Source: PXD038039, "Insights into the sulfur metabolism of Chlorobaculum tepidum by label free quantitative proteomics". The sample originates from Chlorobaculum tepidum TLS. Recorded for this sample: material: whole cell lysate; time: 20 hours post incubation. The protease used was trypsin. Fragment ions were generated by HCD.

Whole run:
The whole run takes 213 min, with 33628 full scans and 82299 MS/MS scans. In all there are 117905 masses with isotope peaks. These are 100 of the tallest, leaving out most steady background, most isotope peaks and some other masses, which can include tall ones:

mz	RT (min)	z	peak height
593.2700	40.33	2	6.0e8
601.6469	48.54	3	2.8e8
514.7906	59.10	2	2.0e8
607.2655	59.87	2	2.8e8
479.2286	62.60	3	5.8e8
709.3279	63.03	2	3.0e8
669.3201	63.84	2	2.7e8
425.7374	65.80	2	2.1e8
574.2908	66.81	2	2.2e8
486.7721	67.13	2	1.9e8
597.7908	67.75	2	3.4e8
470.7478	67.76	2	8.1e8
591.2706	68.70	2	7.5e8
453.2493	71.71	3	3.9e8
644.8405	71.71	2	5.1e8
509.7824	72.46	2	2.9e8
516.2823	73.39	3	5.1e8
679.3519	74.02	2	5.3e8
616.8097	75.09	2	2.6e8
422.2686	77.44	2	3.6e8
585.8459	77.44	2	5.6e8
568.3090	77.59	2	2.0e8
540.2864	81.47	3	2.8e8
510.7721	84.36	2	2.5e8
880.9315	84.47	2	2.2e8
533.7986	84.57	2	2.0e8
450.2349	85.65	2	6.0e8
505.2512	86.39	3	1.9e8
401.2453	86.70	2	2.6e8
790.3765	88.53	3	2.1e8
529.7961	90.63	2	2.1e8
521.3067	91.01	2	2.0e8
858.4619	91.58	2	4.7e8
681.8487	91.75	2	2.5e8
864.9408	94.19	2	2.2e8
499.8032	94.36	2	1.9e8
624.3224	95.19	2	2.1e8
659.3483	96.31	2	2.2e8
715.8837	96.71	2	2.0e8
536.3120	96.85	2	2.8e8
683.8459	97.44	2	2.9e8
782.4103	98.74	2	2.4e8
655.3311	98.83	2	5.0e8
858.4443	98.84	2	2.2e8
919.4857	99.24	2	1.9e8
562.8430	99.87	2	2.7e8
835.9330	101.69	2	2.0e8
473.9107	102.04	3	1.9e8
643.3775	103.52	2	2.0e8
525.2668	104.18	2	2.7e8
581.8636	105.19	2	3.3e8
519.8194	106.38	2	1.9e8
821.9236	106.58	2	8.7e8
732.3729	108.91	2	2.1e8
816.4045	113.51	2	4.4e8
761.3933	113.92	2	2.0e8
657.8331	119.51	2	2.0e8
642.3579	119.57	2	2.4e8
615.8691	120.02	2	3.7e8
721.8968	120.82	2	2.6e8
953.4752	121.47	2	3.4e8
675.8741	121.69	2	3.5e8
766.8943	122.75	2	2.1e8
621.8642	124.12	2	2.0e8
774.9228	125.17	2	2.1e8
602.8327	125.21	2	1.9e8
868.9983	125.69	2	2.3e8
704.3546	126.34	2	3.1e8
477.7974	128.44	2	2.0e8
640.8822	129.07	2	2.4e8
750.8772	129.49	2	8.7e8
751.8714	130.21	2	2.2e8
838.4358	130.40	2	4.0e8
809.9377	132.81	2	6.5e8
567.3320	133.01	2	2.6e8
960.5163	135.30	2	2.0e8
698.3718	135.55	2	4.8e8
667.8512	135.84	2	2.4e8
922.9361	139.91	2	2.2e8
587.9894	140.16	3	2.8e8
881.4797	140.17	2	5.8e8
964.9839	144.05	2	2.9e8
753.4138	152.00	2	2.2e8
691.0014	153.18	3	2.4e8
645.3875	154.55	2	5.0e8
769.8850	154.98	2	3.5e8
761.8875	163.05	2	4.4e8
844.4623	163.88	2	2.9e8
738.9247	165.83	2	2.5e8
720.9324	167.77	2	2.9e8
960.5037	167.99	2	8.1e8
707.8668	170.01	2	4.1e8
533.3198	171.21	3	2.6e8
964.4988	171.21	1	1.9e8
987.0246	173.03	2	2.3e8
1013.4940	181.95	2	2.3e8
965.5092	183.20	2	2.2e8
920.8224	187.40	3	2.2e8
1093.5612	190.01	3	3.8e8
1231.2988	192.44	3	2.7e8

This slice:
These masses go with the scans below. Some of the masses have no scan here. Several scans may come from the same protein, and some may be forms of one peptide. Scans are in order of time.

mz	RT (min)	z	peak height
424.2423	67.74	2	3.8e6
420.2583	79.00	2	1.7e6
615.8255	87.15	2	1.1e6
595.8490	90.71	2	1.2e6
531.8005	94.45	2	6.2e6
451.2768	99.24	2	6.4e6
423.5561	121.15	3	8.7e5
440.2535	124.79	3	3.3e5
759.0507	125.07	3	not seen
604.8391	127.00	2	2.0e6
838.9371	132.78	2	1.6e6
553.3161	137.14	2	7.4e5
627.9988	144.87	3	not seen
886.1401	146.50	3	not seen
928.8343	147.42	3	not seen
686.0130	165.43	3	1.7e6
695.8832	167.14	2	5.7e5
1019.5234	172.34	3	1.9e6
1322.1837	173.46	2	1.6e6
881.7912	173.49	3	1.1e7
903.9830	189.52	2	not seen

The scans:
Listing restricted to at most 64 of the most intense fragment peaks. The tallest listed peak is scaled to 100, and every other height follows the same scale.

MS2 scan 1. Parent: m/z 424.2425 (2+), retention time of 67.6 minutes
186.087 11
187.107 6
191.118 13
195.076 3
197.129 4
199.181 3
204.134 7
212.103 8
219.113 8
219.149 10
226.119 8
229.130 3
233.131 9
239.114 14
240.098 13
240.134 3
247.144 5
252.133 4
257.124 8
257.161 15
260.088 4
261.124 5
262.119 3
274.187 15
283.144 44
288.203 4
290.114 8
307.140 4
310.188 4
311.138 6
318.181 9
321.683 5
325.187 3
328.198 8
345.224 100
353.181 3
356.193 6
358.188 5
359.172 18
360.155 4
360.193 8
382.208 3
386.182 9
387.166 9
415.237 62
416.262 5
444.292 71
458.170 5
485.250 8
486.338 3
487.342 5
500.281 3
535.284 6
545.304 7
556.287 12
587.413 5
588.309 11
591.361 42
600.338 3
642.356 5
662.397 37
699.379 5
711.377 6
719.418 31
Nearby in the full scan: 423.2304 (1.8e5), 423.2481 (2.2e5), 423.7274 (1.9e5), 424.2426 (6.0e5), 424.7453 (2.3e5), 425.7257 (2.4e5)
Identified fragments:
- y2+, 274.187
- y3+, 345.224
- y4+, 444.292
- y5+, 591.361
- y6+, 662.397
- y7+, 719.418
- b2+, 186.087
- b3+, 257.124
- y2-NH3+, 257.161
- y3-NH3+, 328.198
- b3-H2O+, 239.114
- b3-NH3+, 240.098
- b4-H2O+, 386.182
- b4-NH3+, 387.166
- b5-H2O+, 485.250
- b6-H2O+, 556.287
- a3+, 229.130
- precursor-H2O++, 415.237
- internal AF-CO, 191.118
- internal AF, 219.113
- internal FV-CO, 219.149
- internal FV, 247.144
- internal AFV, 318.181
Proposed sequence: QGAFVAVR
Probability: 99%

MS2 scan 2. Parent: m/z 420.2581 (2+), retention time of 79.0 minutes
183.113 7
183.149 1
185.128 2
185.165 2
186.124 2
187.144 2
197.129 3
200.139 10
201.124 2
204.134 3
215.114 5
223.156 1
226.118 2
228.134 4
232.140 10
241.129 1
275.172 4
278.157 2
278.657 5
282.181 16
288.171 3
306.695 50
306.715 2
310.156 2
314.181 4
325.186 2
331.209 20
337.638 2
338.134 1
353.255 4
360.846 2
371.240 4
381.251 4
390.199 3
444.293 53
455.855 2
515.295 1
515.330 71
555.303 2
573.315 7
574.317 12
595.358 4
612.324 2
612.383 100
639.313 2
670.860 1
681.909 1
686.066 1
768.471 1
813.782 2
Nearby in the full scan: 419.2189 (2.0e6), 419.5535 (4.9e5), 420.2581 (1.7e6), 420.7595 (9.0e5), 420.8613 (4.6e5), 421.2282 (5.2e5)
Identified fragments:
- y2+, 232.140
- y3+, 331.209
- y4+, 444.293
- y5+, 515.330
- y6+, 612.383
- y6++, 306.695
- y8+, 768.471
- b3+, 228.134
- b4+, 325.186
- y2-NH3+, 215.114
- y3-NH3+, 314.181
- y6-NH3+, 595.358
- a3+, 200.139
- internal AL, 185.128
- internal VP, 197.129
- internal PAL, 282.181
- internal VPAL, 381.251
Proposed sequence: AGVPALVGR
Probability: 99%

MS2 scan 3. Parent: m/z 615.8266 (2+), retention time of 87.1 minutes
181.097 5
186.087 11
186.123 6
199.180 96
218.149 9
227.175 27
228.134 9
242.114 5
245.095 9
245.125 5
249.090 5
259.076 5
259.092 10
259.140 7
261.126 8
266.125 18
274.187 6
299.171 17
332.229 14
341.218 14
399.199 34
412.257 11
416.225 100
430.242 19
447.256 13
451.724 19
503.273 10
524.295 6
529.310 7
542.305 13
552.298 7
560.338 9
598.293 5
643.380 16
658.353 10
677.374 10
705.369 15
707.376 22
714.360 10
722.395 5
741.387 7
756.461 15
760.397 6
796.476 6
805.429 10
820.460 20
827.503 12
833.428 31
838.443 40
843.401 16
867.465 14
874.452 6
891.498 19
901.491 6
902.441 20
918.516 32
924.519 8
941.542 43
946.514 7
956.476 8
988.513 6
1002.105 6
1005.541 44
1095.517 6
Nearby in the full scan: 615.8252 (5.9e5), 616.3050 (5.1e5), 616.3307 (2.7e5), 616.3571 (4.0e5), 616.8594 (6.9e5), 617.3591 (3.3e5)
Identified fragments: none
Proposed sequence: no peptide assigned
A peptide near this m/z would explain some peaks: RVGGATYQIPM[Oxidation]EVPASR, charge 3, m/z 616.65; its peaks: y4+ 430.242, y5+ 529.310, b6+ 542.305, y6+ 658.353, b7+ 705.369, b8+ 833.428, y8+ 902.441, b9+ 946.514

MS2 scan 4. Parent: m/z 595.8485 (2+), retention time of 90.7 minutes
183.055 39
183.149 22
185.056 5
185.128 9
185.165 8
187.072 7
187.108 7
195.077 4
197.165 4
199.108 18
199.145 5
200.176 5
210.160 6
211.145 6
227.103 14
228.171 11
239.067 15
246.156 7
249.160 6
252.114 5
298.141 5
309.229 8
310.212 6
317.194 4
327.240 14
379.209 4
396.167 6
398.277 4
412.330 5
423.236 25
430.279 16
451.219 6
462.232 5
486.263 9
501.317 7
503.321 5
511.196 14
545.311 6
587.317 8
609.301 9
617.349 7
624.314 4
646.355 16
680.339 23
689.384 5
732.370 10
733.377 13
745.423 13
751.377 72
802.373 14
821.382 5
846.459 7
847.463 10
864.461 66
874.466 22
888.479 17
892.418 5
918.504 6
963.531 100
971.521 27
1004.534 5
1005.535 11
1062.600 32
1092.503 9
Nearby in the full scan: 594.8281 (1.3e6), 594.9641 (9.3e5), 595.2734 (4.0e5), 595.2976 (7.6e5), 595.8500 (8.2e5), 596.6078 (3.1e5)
Identified fragments:
- y3+, 423.236
- y5+, 609.301
- y6+, 680.339
- y7+, 751.377
- y8+, 864.461
- y9+, 963.531
- y10+, 1062.600
- b2+, 228.171
- b3+, 327.240
- b2-H2O+, 210.160
- b2-NH3+, 211.145
- b3-H2O+, 309.229
- b3-NH3+, 310.212
- a2+, 200.176
- internal IA, 185.128
- internal AD, 187.072
- internal VV, 199.145
Proposed sequence: KVVIAAADTFR
Probability: 99%

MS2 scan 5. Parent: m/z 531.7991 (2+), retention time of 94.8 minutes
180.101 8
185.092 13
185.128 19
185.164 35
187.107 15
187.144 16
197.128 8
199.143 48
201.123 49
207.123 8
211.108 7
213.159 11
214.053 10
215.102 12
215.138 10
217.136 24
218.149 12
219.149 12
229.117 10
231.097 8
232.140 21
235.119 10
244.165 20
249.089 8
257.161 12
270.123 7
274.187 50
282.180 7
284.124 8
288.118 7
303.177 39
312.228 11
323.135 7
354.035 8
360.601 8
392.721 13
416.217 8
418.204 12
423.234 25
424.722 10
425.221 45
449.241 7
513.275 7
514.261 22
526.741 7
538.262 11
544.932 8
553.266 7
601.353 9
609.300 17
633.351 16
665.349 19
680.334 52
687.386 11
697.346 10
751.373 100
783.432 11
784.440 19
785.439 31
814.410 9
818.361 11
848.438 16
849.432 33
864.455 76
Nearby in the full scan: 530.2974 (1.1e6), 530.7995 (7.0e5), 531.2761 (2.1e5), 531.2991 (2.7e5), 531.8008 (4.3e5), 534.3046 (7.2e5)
Compared with scan 4, the neutral mass is about 128.10 Da lighter. Shared peaks include that scan's y3+, y5+, y6+, y7+ and y8+. Moved by the same mass: that scan's b3+ to 199.143 (b2+ here).
Identified fragments:
- y3+, 423.234
- y4+, 538.262
- y5+, 609.300
- y6+, 680.334
- y7+, 751.373
- y8+, 864.455
- b2+, 199.143
- b3+, 312.228
- internal ADT, 288.118
Proposed sequence: VVIAAADTFR
Probability: 99%

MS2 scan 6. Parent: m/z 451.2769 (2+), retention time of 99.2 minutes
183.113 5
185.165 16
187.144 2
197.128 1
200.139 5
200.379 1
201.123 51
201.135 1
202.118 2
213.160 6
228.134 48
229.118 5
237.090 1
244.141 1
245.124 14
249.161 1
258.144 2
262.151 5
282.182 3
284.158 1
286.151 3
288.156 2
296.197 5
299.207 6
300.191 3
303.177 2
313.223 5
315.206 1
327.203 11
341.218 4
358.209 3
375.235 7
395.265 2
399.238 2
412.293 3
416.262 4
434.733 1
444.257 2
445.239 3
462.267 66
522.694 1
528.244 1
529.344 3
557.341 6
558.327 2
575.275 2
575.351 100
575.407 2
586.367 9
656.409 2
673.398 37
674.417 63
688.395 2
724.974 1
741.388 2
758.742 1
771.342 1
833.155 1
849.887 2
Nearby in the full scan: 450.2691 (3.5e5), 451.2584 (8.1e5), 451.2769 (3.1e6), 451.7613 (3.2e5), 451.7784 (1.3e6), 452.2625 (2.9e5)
Identified fragments:
- y2+, 262.151
- y3+, 375.235
- y4+, 462.267
- y5+, 575.351
- y6+, 674.417
- b3+, 228.134
- b4+, 327.203
- y2-H2O+, 244.141
- y2-NH3+, 245.124
- y3-NH3+, 358.209
- y4-H2O+, 444.257
- y4-NH3+, 445.239
- y5-H2O+, 557.341
- y5-NH3+, 558.327
- y6-H2O+, 656.409
- a3+, 200.139
- a4+, 299.207
- internal LS-H2O, 183.113
- internal IV-CO, 185.165
- internal LS, 201.123
- internal IV, 213.160
- internal VLS-H2O, 282.182
- internal SIS, 288.156
- internal VLS, 300.191
Proposed sequence: GGIVLSISR
Probability: 99%

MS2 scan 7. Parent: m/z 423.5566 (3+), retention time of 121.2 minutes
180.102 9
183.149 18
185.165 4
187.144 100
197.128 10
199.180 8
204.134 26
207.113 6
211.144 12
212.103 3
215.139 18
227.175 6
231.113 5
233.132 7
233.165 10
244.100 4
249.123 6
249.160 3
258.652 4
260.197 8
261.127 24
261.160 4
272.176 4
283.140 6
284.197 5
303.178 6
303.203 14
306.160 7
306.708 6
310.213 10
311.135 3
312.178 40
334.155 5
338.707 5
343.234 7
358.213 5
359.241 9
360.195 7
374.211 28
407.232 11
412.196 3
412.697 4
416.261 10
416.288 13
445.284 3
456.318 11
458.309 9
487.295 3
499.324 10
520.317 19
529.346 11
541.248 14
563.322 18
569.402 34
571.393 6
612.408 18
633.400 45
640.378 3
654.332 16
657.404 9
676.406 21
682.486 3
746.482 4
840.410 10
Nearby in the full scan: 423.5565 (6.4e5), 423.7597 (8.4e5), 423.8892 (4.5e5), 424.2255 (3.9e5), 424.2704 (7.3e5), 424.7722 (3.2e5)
Identified fragments:
- y2+, 312.178
- y4+, 541.248
- y5+, 654.332
- y6+, 840.410
- y6-NH3++, 412.196
Proposed sequence: APLFWINDHR
Probability: 90%
Probably co-isolated: GLLM[Oxidation]LVGK, charge 2, m/z 423.76; its peaks: y2+ 204.134, b3+ 284.197, y3+ 303.203, y4+ 416.288, y5+ 563.322, y6+ 676.406

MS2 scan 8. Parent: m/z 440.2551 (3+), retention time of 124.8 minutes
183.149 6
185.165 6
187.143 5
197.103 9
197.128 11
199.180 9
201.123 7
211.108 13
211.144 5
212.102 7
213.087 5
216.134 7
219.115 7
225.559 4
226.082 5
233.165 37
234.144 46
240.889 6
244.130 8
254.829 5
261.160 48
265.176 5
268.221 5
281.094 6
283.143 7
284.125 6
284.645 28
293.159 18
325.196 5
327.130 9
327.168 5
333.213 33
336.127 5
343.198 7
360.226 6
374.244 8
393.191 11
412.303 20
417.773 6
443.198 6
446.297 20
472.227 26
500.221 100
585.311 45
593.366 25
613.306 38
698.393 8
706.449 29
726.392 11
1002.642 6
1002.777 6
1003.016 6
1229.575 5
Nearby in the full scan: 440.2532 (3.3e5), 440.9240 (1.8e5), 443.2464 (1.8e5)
Identified fragments:
- y2+, 234.144
- y3+, 333.213
- y4+, 446.297
- y5+, 593.366
- y6+, 706.449
- b4+, 443.198
- b5+, 500.221
- b6+, 613.306
- b7+, 726.392
- y2-H2O+, 216.134
- b2-NH3+, 197.103
- a5+, 472.227
- a6+, 585.311
- a7+, 698.393
- internal LF-CO, 233.165
- internal LF, 261.160
- internal FIV, 360.226
- internal ILF, 374.244
Proposed sequence: GRDNGILFIVSK
Probability: 99%

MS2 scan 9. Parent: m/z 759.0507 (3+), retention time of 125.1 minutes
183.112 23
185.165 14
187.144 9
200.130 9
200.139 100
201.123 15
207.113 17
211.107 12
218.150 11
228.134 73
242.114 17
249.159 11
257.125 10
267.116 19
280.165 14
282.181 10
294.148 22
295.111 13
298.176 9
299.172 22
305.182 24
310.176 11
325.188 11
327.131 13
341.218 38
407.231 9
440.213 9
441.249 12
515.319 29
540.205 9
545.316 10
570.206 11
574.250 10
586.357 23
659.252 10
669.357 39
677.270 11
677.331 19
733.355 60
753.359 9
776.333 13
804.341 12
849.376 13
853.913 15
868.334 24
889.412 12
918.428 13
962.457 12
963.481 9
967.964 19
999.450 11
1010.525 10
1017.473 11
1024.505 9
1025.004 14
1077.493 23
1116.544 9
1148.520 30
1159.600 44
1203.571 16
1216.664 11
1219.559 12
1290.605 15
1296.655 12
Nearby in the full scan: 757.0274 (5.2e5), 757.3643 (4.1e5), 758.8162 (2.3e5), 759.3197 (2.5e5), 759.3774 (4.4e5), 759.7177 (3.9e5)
Identified fragments:
- y2+, 218.150
- y3+, 305.182
- y5+, 515.319
- y6+, 586.357
- y9+, 963.481
- y11+, 1159.600
- y12+, 1296.655
- y16++, 853.913
- y17++, 918.428
- y18++, 967.964
- y19++, 1024.505
- b2+, 228.134
- b3+, 341.218
- b10+, 1116.544
- y2-NH3+, 201.123
- y5-H2O++, 249.159
- b2-NH3+, 211.107
- b9-NH3+, 962.457
- a2+, 200.139
- internal PLS-H2O, 280.165
- internal APL, 282.181
- internal PLS, 298.176
- internal PVDFD, 574.250
- y19++ isotope, 1025.004
Proposed sequence: NLLVESGHEHPVDFDAPLSAK
Probability: 99%

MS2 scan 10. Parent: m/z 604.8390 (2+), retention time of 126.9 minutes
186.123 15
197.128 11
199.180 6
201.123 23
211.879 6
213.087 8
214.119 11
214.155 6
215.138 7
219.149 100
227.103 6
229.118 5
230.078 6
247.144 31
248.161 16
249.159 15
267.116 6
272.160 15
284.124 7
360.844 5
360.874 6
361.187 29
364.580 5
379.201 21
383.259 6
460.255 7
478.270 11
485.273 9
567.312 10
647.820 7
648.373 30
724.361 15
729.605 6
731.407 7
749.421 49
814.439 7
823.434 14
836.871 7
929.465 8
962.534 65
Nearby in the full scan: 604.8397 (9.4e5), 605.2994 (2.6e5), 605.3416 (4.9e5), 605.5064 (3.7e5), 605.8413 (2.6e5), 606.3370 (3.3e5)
Identified fragments:
- y2+, 248.161
- y3+, 379.201
- y4+, 478.270
- y6+, 648.373
- y7+, 749.421
- y9+, 962.534
- b2+, 247.144
- b3+, 361.187
- b4+, 460.255
- b7+, 731.407
- a2+, 219.149
- internal VN-CO, 186.123
- internal VT, 201.123
- internal VN, 214.119
- internal TGL, 272.160
Proposed sequence: FVNVTGLVMTK
Probability: 99%

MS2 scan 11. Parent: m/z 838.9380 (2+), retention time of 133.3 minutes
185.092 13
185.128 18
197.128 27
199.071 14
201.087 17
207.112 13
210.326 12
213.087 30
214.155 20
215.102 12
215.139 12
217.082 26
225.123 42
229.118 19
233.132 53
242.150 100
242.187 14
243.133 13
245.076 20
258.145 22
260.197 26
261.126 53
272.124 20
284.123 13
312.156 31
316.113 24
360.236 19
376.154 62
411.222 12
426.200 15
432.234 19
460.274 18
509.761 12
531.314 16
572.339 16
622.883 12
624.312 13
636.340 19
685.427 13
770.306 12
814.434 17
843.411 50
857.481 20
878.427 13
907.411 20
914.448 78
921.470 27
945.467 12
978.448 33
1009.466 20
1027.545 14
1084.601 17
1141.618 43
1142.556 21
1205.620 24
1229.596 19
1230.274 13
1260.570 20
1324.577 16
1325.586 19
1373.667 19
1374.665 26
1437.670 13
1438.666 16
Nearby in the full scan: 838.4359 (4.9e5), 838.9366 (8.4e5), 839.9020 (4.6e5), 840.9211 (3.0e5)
Identified fragments: none
Proposed sequence: unknown
A peptide near this m/z would explain some peaks: LQIDEAMM[Oxidation]AEAEALK, charge 2, m/z 839.90; its peaks: b2+ 242.150, y2+ 260.197, y4+ 460.274, y5+ 531.314, y8+ 878.427, y9+ 1009.466, y12+ 1324.577, y13+ 1437.670

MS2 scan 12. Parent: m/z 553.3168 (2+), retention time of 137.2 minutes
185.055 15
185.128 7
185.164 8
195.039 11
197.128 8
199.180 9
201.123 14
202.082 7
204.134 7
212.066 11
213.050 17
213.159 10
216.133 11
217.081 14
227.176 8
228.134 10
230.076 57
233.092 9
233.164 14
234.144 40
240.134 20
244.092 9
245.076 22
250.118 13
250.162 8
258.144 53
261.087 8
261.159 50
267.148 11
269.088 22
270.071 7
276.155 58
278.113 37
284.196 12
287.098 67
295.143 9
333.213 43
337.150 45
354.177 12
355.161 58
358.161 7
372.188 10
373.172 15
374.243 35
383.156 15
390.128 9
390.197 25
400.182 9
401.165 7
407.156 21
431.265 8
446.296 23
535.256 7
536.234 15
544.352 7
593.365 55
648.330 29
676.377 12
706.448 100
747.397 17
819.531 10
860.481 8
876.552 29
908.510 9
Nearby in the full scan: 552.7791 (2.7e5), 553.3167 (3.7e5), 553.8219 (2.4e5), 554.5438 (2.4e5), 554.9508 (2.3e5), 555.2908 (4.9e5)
Compared with scan 8, this peptide measures about 213.12 Da lighter. The peaks in common include scan 8's y2+, y3+, y4+, y5+ and y6+. Shifted by that mass: that scan's b4+ to 230.076 (b2+ here), b5+ to 287.098 (b3+ here), b6+ to 400.182 (b4+ here).
Identified fragments:
- y2+, 234.144
- y3+, 333.213
- y4+, 446.296
- y5+, 593.365
- y6+, 706.448
- y7+, 819.531
- y8+, 876.552
- b2+, 230.076
- b3+, 287.098
- b4+, 400.182
- y2-H2O+, 216.133
- b2-H2O+, 212.066
- b2-NH3+, 213.050
- b3-H2O+, 269.088
- b3-NH3+, 270.071
- b4-NH3+, 383.156
- a2+, 202.082
- a4+, 372.188
- internal GIL, 284.196
- internal ILF, 374.243
- internal GILF, 431.265
Proposed sequence: DNGILFIVSK
Probability: 99%

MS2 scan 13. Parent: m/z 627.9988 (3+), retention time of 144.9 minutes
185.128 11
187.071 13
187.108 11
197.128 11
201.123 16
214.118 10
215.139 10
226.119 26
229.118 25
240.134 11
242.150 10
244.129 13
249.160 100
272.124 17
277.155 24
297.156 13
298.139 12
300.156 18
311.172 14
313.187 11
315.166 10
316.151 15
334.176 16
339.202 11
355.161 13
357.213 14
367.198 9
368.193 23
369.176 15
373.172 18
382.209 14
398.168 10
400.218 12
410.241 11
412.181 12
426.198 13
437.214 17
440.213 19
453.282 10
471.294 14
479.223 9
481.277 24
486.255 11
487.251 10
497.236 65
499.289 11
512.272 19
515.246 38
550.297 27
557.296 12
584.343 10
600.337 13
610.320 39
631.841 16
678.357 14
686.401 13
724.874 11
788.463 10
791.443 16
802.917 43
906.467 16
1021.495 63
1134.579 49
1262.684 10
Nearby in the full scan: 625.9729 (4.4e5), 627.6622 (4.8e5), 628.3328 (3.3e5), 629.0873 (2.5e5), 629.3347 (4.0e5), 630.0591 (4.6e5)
Identified fragments:
- y3+, 437.214
- y4+, 550.297
- y5+, 678.357
- y6+, 791.443
- y7+, 906.467
- y8+, 1021.495
- y9+, 1134.579
- y10+, 1262.684
- y10++, 631.841
- y12++, 724.874
- y14++, 802.917
- b2+, 277.155
- b3+, 334.176
- a2+, 249.160
- internal GVG, 214.118
- internal GEK-H2O, 297.156
- internal GEK, 315.166
- internal KID, 357.213
- internal EKID, 486.255
Proposed sequence: YIGVGEKIDDLQLFDR via the M+1 peak
Probability: 99%

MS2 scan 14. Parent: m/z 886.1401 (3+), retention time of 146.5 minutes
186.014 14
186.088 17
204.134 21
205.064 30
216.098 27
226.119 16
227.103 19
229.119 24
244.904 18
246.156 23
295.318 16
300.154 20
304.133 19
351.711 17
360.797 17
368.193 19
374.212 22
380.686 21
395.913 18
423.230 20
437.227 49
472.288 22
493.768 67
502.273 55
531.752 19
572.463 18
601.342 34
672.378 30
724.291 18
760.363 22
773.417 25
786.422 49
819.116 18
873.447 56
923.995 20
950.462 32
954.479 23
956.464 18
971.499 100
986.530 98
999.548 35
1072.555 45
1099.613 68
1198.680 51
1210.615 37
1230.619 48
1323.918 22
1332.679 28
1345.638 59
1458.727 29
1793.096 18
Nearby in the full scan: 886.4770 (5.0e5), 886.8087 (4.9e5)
Identified fragments:
- y2+, 246.156
- y3+, 374.212
- y4+, 502.273
- y5+, 601.342
- y6+, 672.378
- y7+, 786.422
- y9+, 971.499
- y10+, 1072.555
- y12+, 1230.619
- y13+, 1345.638
- y14+, 1458.727
- b8+, 873.447
- b8++, 437.227
- b9+, 986.530
- b9++, 493.768
- b10+, 1099.613
- b11+, 1198.680
- y9-NH3+, 954.479
- internal GQ, 186.088
- internal PE, 227.103
- internal EV, 229.119
Proposed sequence: IPEAPHEVLLVLDGTTGQNAVQQAR
Probability: 99%

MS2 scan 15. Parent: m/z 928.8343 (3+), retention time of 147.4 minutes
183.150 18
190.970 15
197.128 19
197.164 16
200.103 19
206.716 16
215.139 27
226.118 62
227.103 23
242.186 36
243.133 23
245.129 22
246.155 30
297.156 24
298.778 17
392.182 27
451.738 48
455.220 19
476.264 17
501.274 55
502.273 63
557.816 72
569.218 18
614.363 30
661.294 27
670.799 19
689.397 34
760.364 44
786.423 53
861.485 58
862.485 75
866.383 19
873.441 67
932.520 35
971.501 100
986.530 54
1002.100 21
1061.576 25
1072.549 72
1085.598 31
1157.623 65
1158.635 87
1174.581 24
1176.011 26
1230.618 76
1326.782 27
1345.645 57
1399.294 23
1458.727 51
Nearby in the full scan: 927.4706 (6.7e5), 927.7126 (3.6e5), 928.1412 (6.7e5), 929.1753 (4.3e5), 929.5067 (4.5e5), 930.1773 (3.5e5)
Compared with scan 14, this peptide measures about 128.08 Da heavier. The peaks in common include scan 14's y2+, y4+, y7+, y9+, y10+, y12+, y13+ and y14+. Shifted by that mass, divided by the ion's charge: that scan's b8++ to 501.274 (b9++ here), b9++ to 557.816 (b10++ here), b11+ to 1326.782 (b12+ here).
Identified fragments:
- y2+, 246.155
- y4+, 502.273
- y7+, 786.423
- y9+, 971.501
- y10+, 1072.549
- y12+, 1230.618
- y13+, 1345.645
- y14+, 1458.727
- b2+, 242.186
- b8++, 451.738
- b9++, 501.274
- b10++, 557.816
- b11++, 614.363
- b12+, 1326.782
- internal QA, 200.103
- internal PE, 227.103
- internal PEAPHE, 661.294
- internal PHEVLL, 689.397
Proposed sequence: KIPEAPHEVLLVLDGTTGQNAVQQAR
Probability: 99%

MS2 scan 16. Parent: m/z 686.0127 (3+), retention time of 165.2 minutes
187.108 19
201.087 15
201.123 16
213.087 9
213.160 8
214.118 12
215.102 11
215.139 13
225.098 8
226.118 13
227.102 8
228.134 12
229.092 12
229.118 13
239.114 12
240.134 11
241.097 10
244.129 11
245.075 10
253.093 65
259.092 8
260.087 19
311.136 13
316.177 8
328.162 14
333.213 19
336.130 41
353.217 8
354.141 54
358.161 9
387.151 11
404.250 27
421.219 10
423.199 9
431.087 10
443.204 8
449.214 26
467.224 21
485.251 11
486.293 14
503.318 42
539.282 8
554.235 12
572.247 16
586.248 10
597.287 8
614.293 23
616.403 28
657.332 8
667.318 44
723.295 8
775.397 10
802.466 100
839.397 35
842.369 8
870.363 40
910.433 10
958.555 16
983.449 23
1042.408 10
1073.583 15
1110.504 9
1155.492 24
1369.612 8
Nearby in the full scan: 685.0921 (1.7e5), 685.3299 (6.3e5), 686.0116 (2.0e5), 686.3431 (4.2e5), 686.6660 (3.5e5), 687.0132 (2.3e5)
Identified fragments:
- y3+, 333.213
- y4+, 404.250
- y5+, 503.318
- y6+, 616.403
- y8+, 802.466
- y10+, 958.555
- y11+, 1073.583
- b3+, 260.087
- b7+, 723.295
- b8+, 870.363
- b9+, 983.449
- b11+, 1155.492
- y5-NH3+, 486.293
- a8+, 842.369
- internal DGVD, 387.151
Proposed sequence: SGDYDKGFIDGVDAIVASVK
Probability: 99%

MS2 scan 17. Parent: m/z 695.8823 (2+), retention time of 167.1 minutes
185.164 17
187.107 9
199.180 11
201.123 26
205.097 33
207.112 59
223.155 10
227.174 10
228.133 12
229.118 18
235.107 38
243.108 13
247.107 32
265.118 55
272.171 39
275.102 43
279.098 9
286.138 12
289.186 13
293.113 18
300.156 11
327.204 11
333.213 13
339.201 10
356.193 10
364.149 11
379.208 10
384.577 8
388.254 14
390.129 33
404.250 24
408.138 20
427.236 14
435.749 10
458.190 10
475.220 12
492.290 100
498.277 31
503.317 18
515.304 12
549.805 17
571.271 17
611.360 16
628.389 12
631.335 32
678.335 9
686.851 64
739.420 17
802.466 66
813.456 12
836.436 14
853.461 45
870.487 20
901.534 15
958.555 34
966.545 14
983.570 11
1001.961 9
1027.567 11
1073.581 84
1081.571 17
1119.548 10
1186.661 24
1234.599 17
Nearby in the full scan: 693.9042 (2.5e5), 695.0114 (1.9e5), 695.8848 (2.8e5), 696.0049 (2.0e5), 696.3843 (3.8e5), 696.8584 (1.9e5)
Relative to scan 16, the neutral mass is about 665.27 Da lighter. Recurring here: scan 16's y3+, y4+, y5+, y8+, y10+ and y11+. Moved by the same mass: scan 16's b8+ to 205.097 (b2+ here).
Identified fragments:
- y3+, 333.213
- y4+, 404.250
- y5+, 503.317
- y8+, 802.466
- y9+, 901.534
- y10+, 958.555
- y11+, 1073.581
- y12+, 1186.661
- b2+, 205.097
- internal IDG, 286.138
- internal DAI, 300.156
Proposed sequence: GFIDGVDAIVASVK
Probability: 99%

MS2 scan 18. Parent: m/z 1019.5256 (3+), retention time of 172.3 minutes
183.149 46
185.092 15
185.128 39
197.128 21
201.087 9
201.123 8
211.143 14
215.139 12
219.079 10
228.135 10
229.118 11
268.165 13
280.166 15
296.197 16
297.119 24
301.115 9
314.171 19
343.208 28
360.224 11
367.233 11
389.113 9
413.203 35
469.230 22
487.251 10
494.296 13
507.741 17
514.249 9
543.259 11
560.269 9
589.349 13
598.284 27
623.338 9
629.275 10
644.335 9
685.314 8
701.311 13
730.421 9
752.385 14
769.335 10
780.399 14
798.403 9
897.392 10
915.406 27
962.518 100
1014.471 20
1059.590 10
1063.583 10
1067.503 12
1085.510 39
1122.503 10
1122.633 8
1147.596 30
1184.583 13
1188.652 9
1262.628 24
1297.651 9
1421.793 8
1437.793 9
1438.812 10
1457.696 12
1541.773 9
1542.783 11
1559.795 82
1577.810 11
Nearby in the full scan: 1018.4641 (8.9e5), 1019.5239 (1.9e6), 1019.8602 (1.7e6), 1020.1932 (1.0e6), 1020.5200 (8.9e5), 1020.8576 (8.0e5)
Identified fragments:
- y4+, 494.296
- y5+, 623.338
- y6+, 752.385
- y8+, 962.518
- y10+, 1147.596
- y11+, 1262.628
- y14+, 1559.795
- y14++, 780.399
- b2+, 185.128
- b3+, 314.171
- b5+, 514.249
- b6+, 629.275
- b9+, 915.406
- b10+, 1014.471
- b11+, 1085.510
- b12+, 1184.583
- b13+, 1297.651
- y14-H2O+, 1541.773
- y14-NH3+, 1542.783
- b8-H2O+, 769.335
- b9-H2O+, 897.392
- b11-H2O+, 1067.503
- b16-NH3+, 1577.810
- internal PI-CO, 183.149
- internal PS, 185.092
- internal VP, 197.128
- internal EA, 201.087
- internal TV, 201.123
- internal PI, 211.143
- internal LT, 215.139
- internal QV, 228.135
- internal LD, 229.118
- internal DGQ, 301.115
- internal PSLD, 413.203
- internal PIEE, 469.230
- internal PSLDGQ, 598.284
Proposed sequence: ALEAEDGTQVAVLTVPSLDGQPIEEFSIK
Probability: 99%

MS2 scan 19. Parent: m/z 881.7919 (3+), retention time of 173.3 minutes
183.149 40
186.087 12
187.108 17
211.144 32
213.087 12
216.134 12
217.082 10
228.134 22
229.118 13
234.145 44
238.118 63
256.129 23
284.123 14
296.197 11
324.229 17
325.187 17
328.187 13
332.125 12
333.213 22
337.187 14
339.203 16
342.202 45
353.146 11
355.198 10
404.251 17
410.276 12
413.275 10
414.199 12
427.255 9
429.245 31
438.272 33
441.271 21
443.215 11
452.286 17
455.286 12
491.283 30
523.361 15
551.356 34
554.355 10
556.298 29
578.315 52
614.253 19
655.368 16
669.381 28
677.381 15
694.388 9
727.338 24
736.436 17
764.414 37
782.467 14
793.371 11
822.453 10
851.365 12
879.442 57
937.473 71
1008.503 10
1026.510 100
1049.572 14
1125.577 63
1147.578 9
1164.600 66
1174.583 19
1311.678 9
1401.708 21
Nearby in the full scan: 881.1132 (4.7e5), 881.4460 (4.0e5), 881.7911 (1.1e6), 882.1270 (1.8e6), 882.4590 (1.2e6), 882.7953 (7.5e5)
Identified fragments:
- y2+, 234.145
- y3+, 333.213
- y4+, 404.251
- y5+, 491.283
- y6+, 578.315
- y7+, 677.381
- y8+, 764.414
- y9+, 879.442
- y10+, 1026.510
- y11+, 1125.577
- y13+, 1311.678
- b3+, 228.134
- b4+, 325.187
- b5+, 438.272
- b6+, 551.356
- b8+, 736.436
- b12+, 1049.572
- b13+, 1164.600
- y2-H2O+, 216.134
- y10-H2O+, 1008.503
- b13-NH3+, 1147.578
- b16-H2O+, 1401.708
- a5+, 410.276
- a6+, 523.361
- internal PI-CO, 183.149
- internal GQ, 186.087
- internal SV, 187.108
- internal PI, 211.144
- internal DP, 213.087
- internal PAS-H2O, 238.118
- internal PAS, 256.129
- internal ADP, 284.123
- internal PII, 324.229
- internal PASV, 355.198
Proposed sequence: AGVPIIGQGQGADPASVVFDSVSSAVSK
Probability: 99%

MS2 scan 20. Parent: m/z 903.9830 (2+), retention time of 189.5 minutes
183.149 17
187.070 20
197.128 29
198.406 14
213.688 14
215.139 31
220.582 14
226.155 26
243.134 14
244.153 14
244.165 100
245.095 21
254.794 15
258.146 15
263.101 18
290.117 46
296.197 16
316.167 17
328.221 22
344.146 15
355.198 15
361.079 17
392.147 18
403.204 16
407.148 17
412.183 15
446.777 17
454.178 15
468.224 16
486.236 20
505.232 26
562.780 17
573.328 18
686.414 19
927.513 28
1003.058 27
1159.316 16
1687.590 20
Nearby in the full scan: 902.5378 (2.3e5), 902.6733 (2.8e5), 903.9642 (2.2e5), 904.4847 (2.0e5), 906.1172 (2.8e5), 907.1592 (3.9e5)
Identified fragments:
- y2+, 244.165
- y5+, 573.328
- y6+, 686.414
- b3+, 290.117
- b4+, 403.204
- y2-H2O+, 226.155
- b5-H2O+, 486.236
- internal FDE, 392.147
- internal LFDE, 505.232
Proposed sequence: TGMITLLFDEITIDPK
Probability: 90%

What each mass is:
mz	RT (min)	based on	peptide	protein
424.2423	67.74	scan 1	QGAFVAVR	hydG-1
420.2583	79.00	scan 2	AGVPALVGR	TPM domain-containing protein (Q8KBJ7)
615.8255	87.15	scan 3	unknown	-
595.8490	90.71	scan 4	KVVIAAADTFR	ftsY
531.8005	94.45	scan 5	VVIAAADTFR	ftsY
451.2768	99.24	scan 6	GGIVLSISR	ftsY
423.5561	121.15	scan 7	APLFWINDHR	hydG-1
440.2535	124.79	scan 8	GRDNGILFIVSK	TPM domain-containing protein (Q8KBJ7)
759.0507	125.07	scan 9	NLLVESGHEHPVDFDAPLSAK	ftsY
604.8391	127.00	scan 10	FVNVTGLVMTK	ftsY
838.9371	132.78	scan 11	unknown	-
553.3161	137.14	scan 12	DNGILFIVSK	TPM domain-containing protein (Q8KBJ7)
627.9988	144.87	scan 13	YIGVGEKIDDLQLFDR via the M+1 peak	ftsY
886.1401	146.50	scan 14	IPEAPHEVLLVLDGTTGQNAVQQAR	ftsY
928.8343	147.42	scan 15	KIPEAPHEVLLVLDGTTGQNAVQQAR	ftsY
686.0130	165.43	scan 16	SGDYDKGFIDGVDAIVASVK	TPM domain-containing protein (Q8KBJ7)
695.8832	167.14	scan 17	GFIDGVDAIVASVK	TPM domain-containing protein (Q8KBJ7)
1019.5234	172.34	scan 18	ALEAEDGTQVAVLTVPSLDGQPIEEFSIK	TPM domain-containing protein (Q8KBJ7)
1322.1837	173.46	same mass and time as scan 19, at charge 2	AGVPIIGQGQGADPASVVFDSVSSAVSK	ftsY
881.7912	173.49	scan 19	AGVPIIGQGQGADPASVVFDSVSSAVSK	ftsY
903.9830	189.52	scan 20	TGMITLLFDEITIDPK	hydG-1

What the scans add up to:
- Scans 1, 7 and 20: 3 peptides of Hydrogenase/sulfur reductase, gamma subunit (hydG-1, Q8KB97). These scans cover residues 88-95, 126-135 and 185-200 of its 274 residues.
- Scans 2, 8, 12, 16, 17 and 18: 6 peptides of TPM domain-containing protein (CT1790, Q8KBJ7). These scans cover residues 47-55, 77-105, 116-127 and 163-182 of its 269 residues.
- Scans 4, 5, 6, 9, 10, 13, 14, 15 and 19: 9 peptides of Signal recognition particle receptor FtsY (ftsY, Q8KFX0). These scans cover residues 91-111, 142-152, 166-193, 226-251, 256-266, 273-281 and 289-304 of its 316 residues.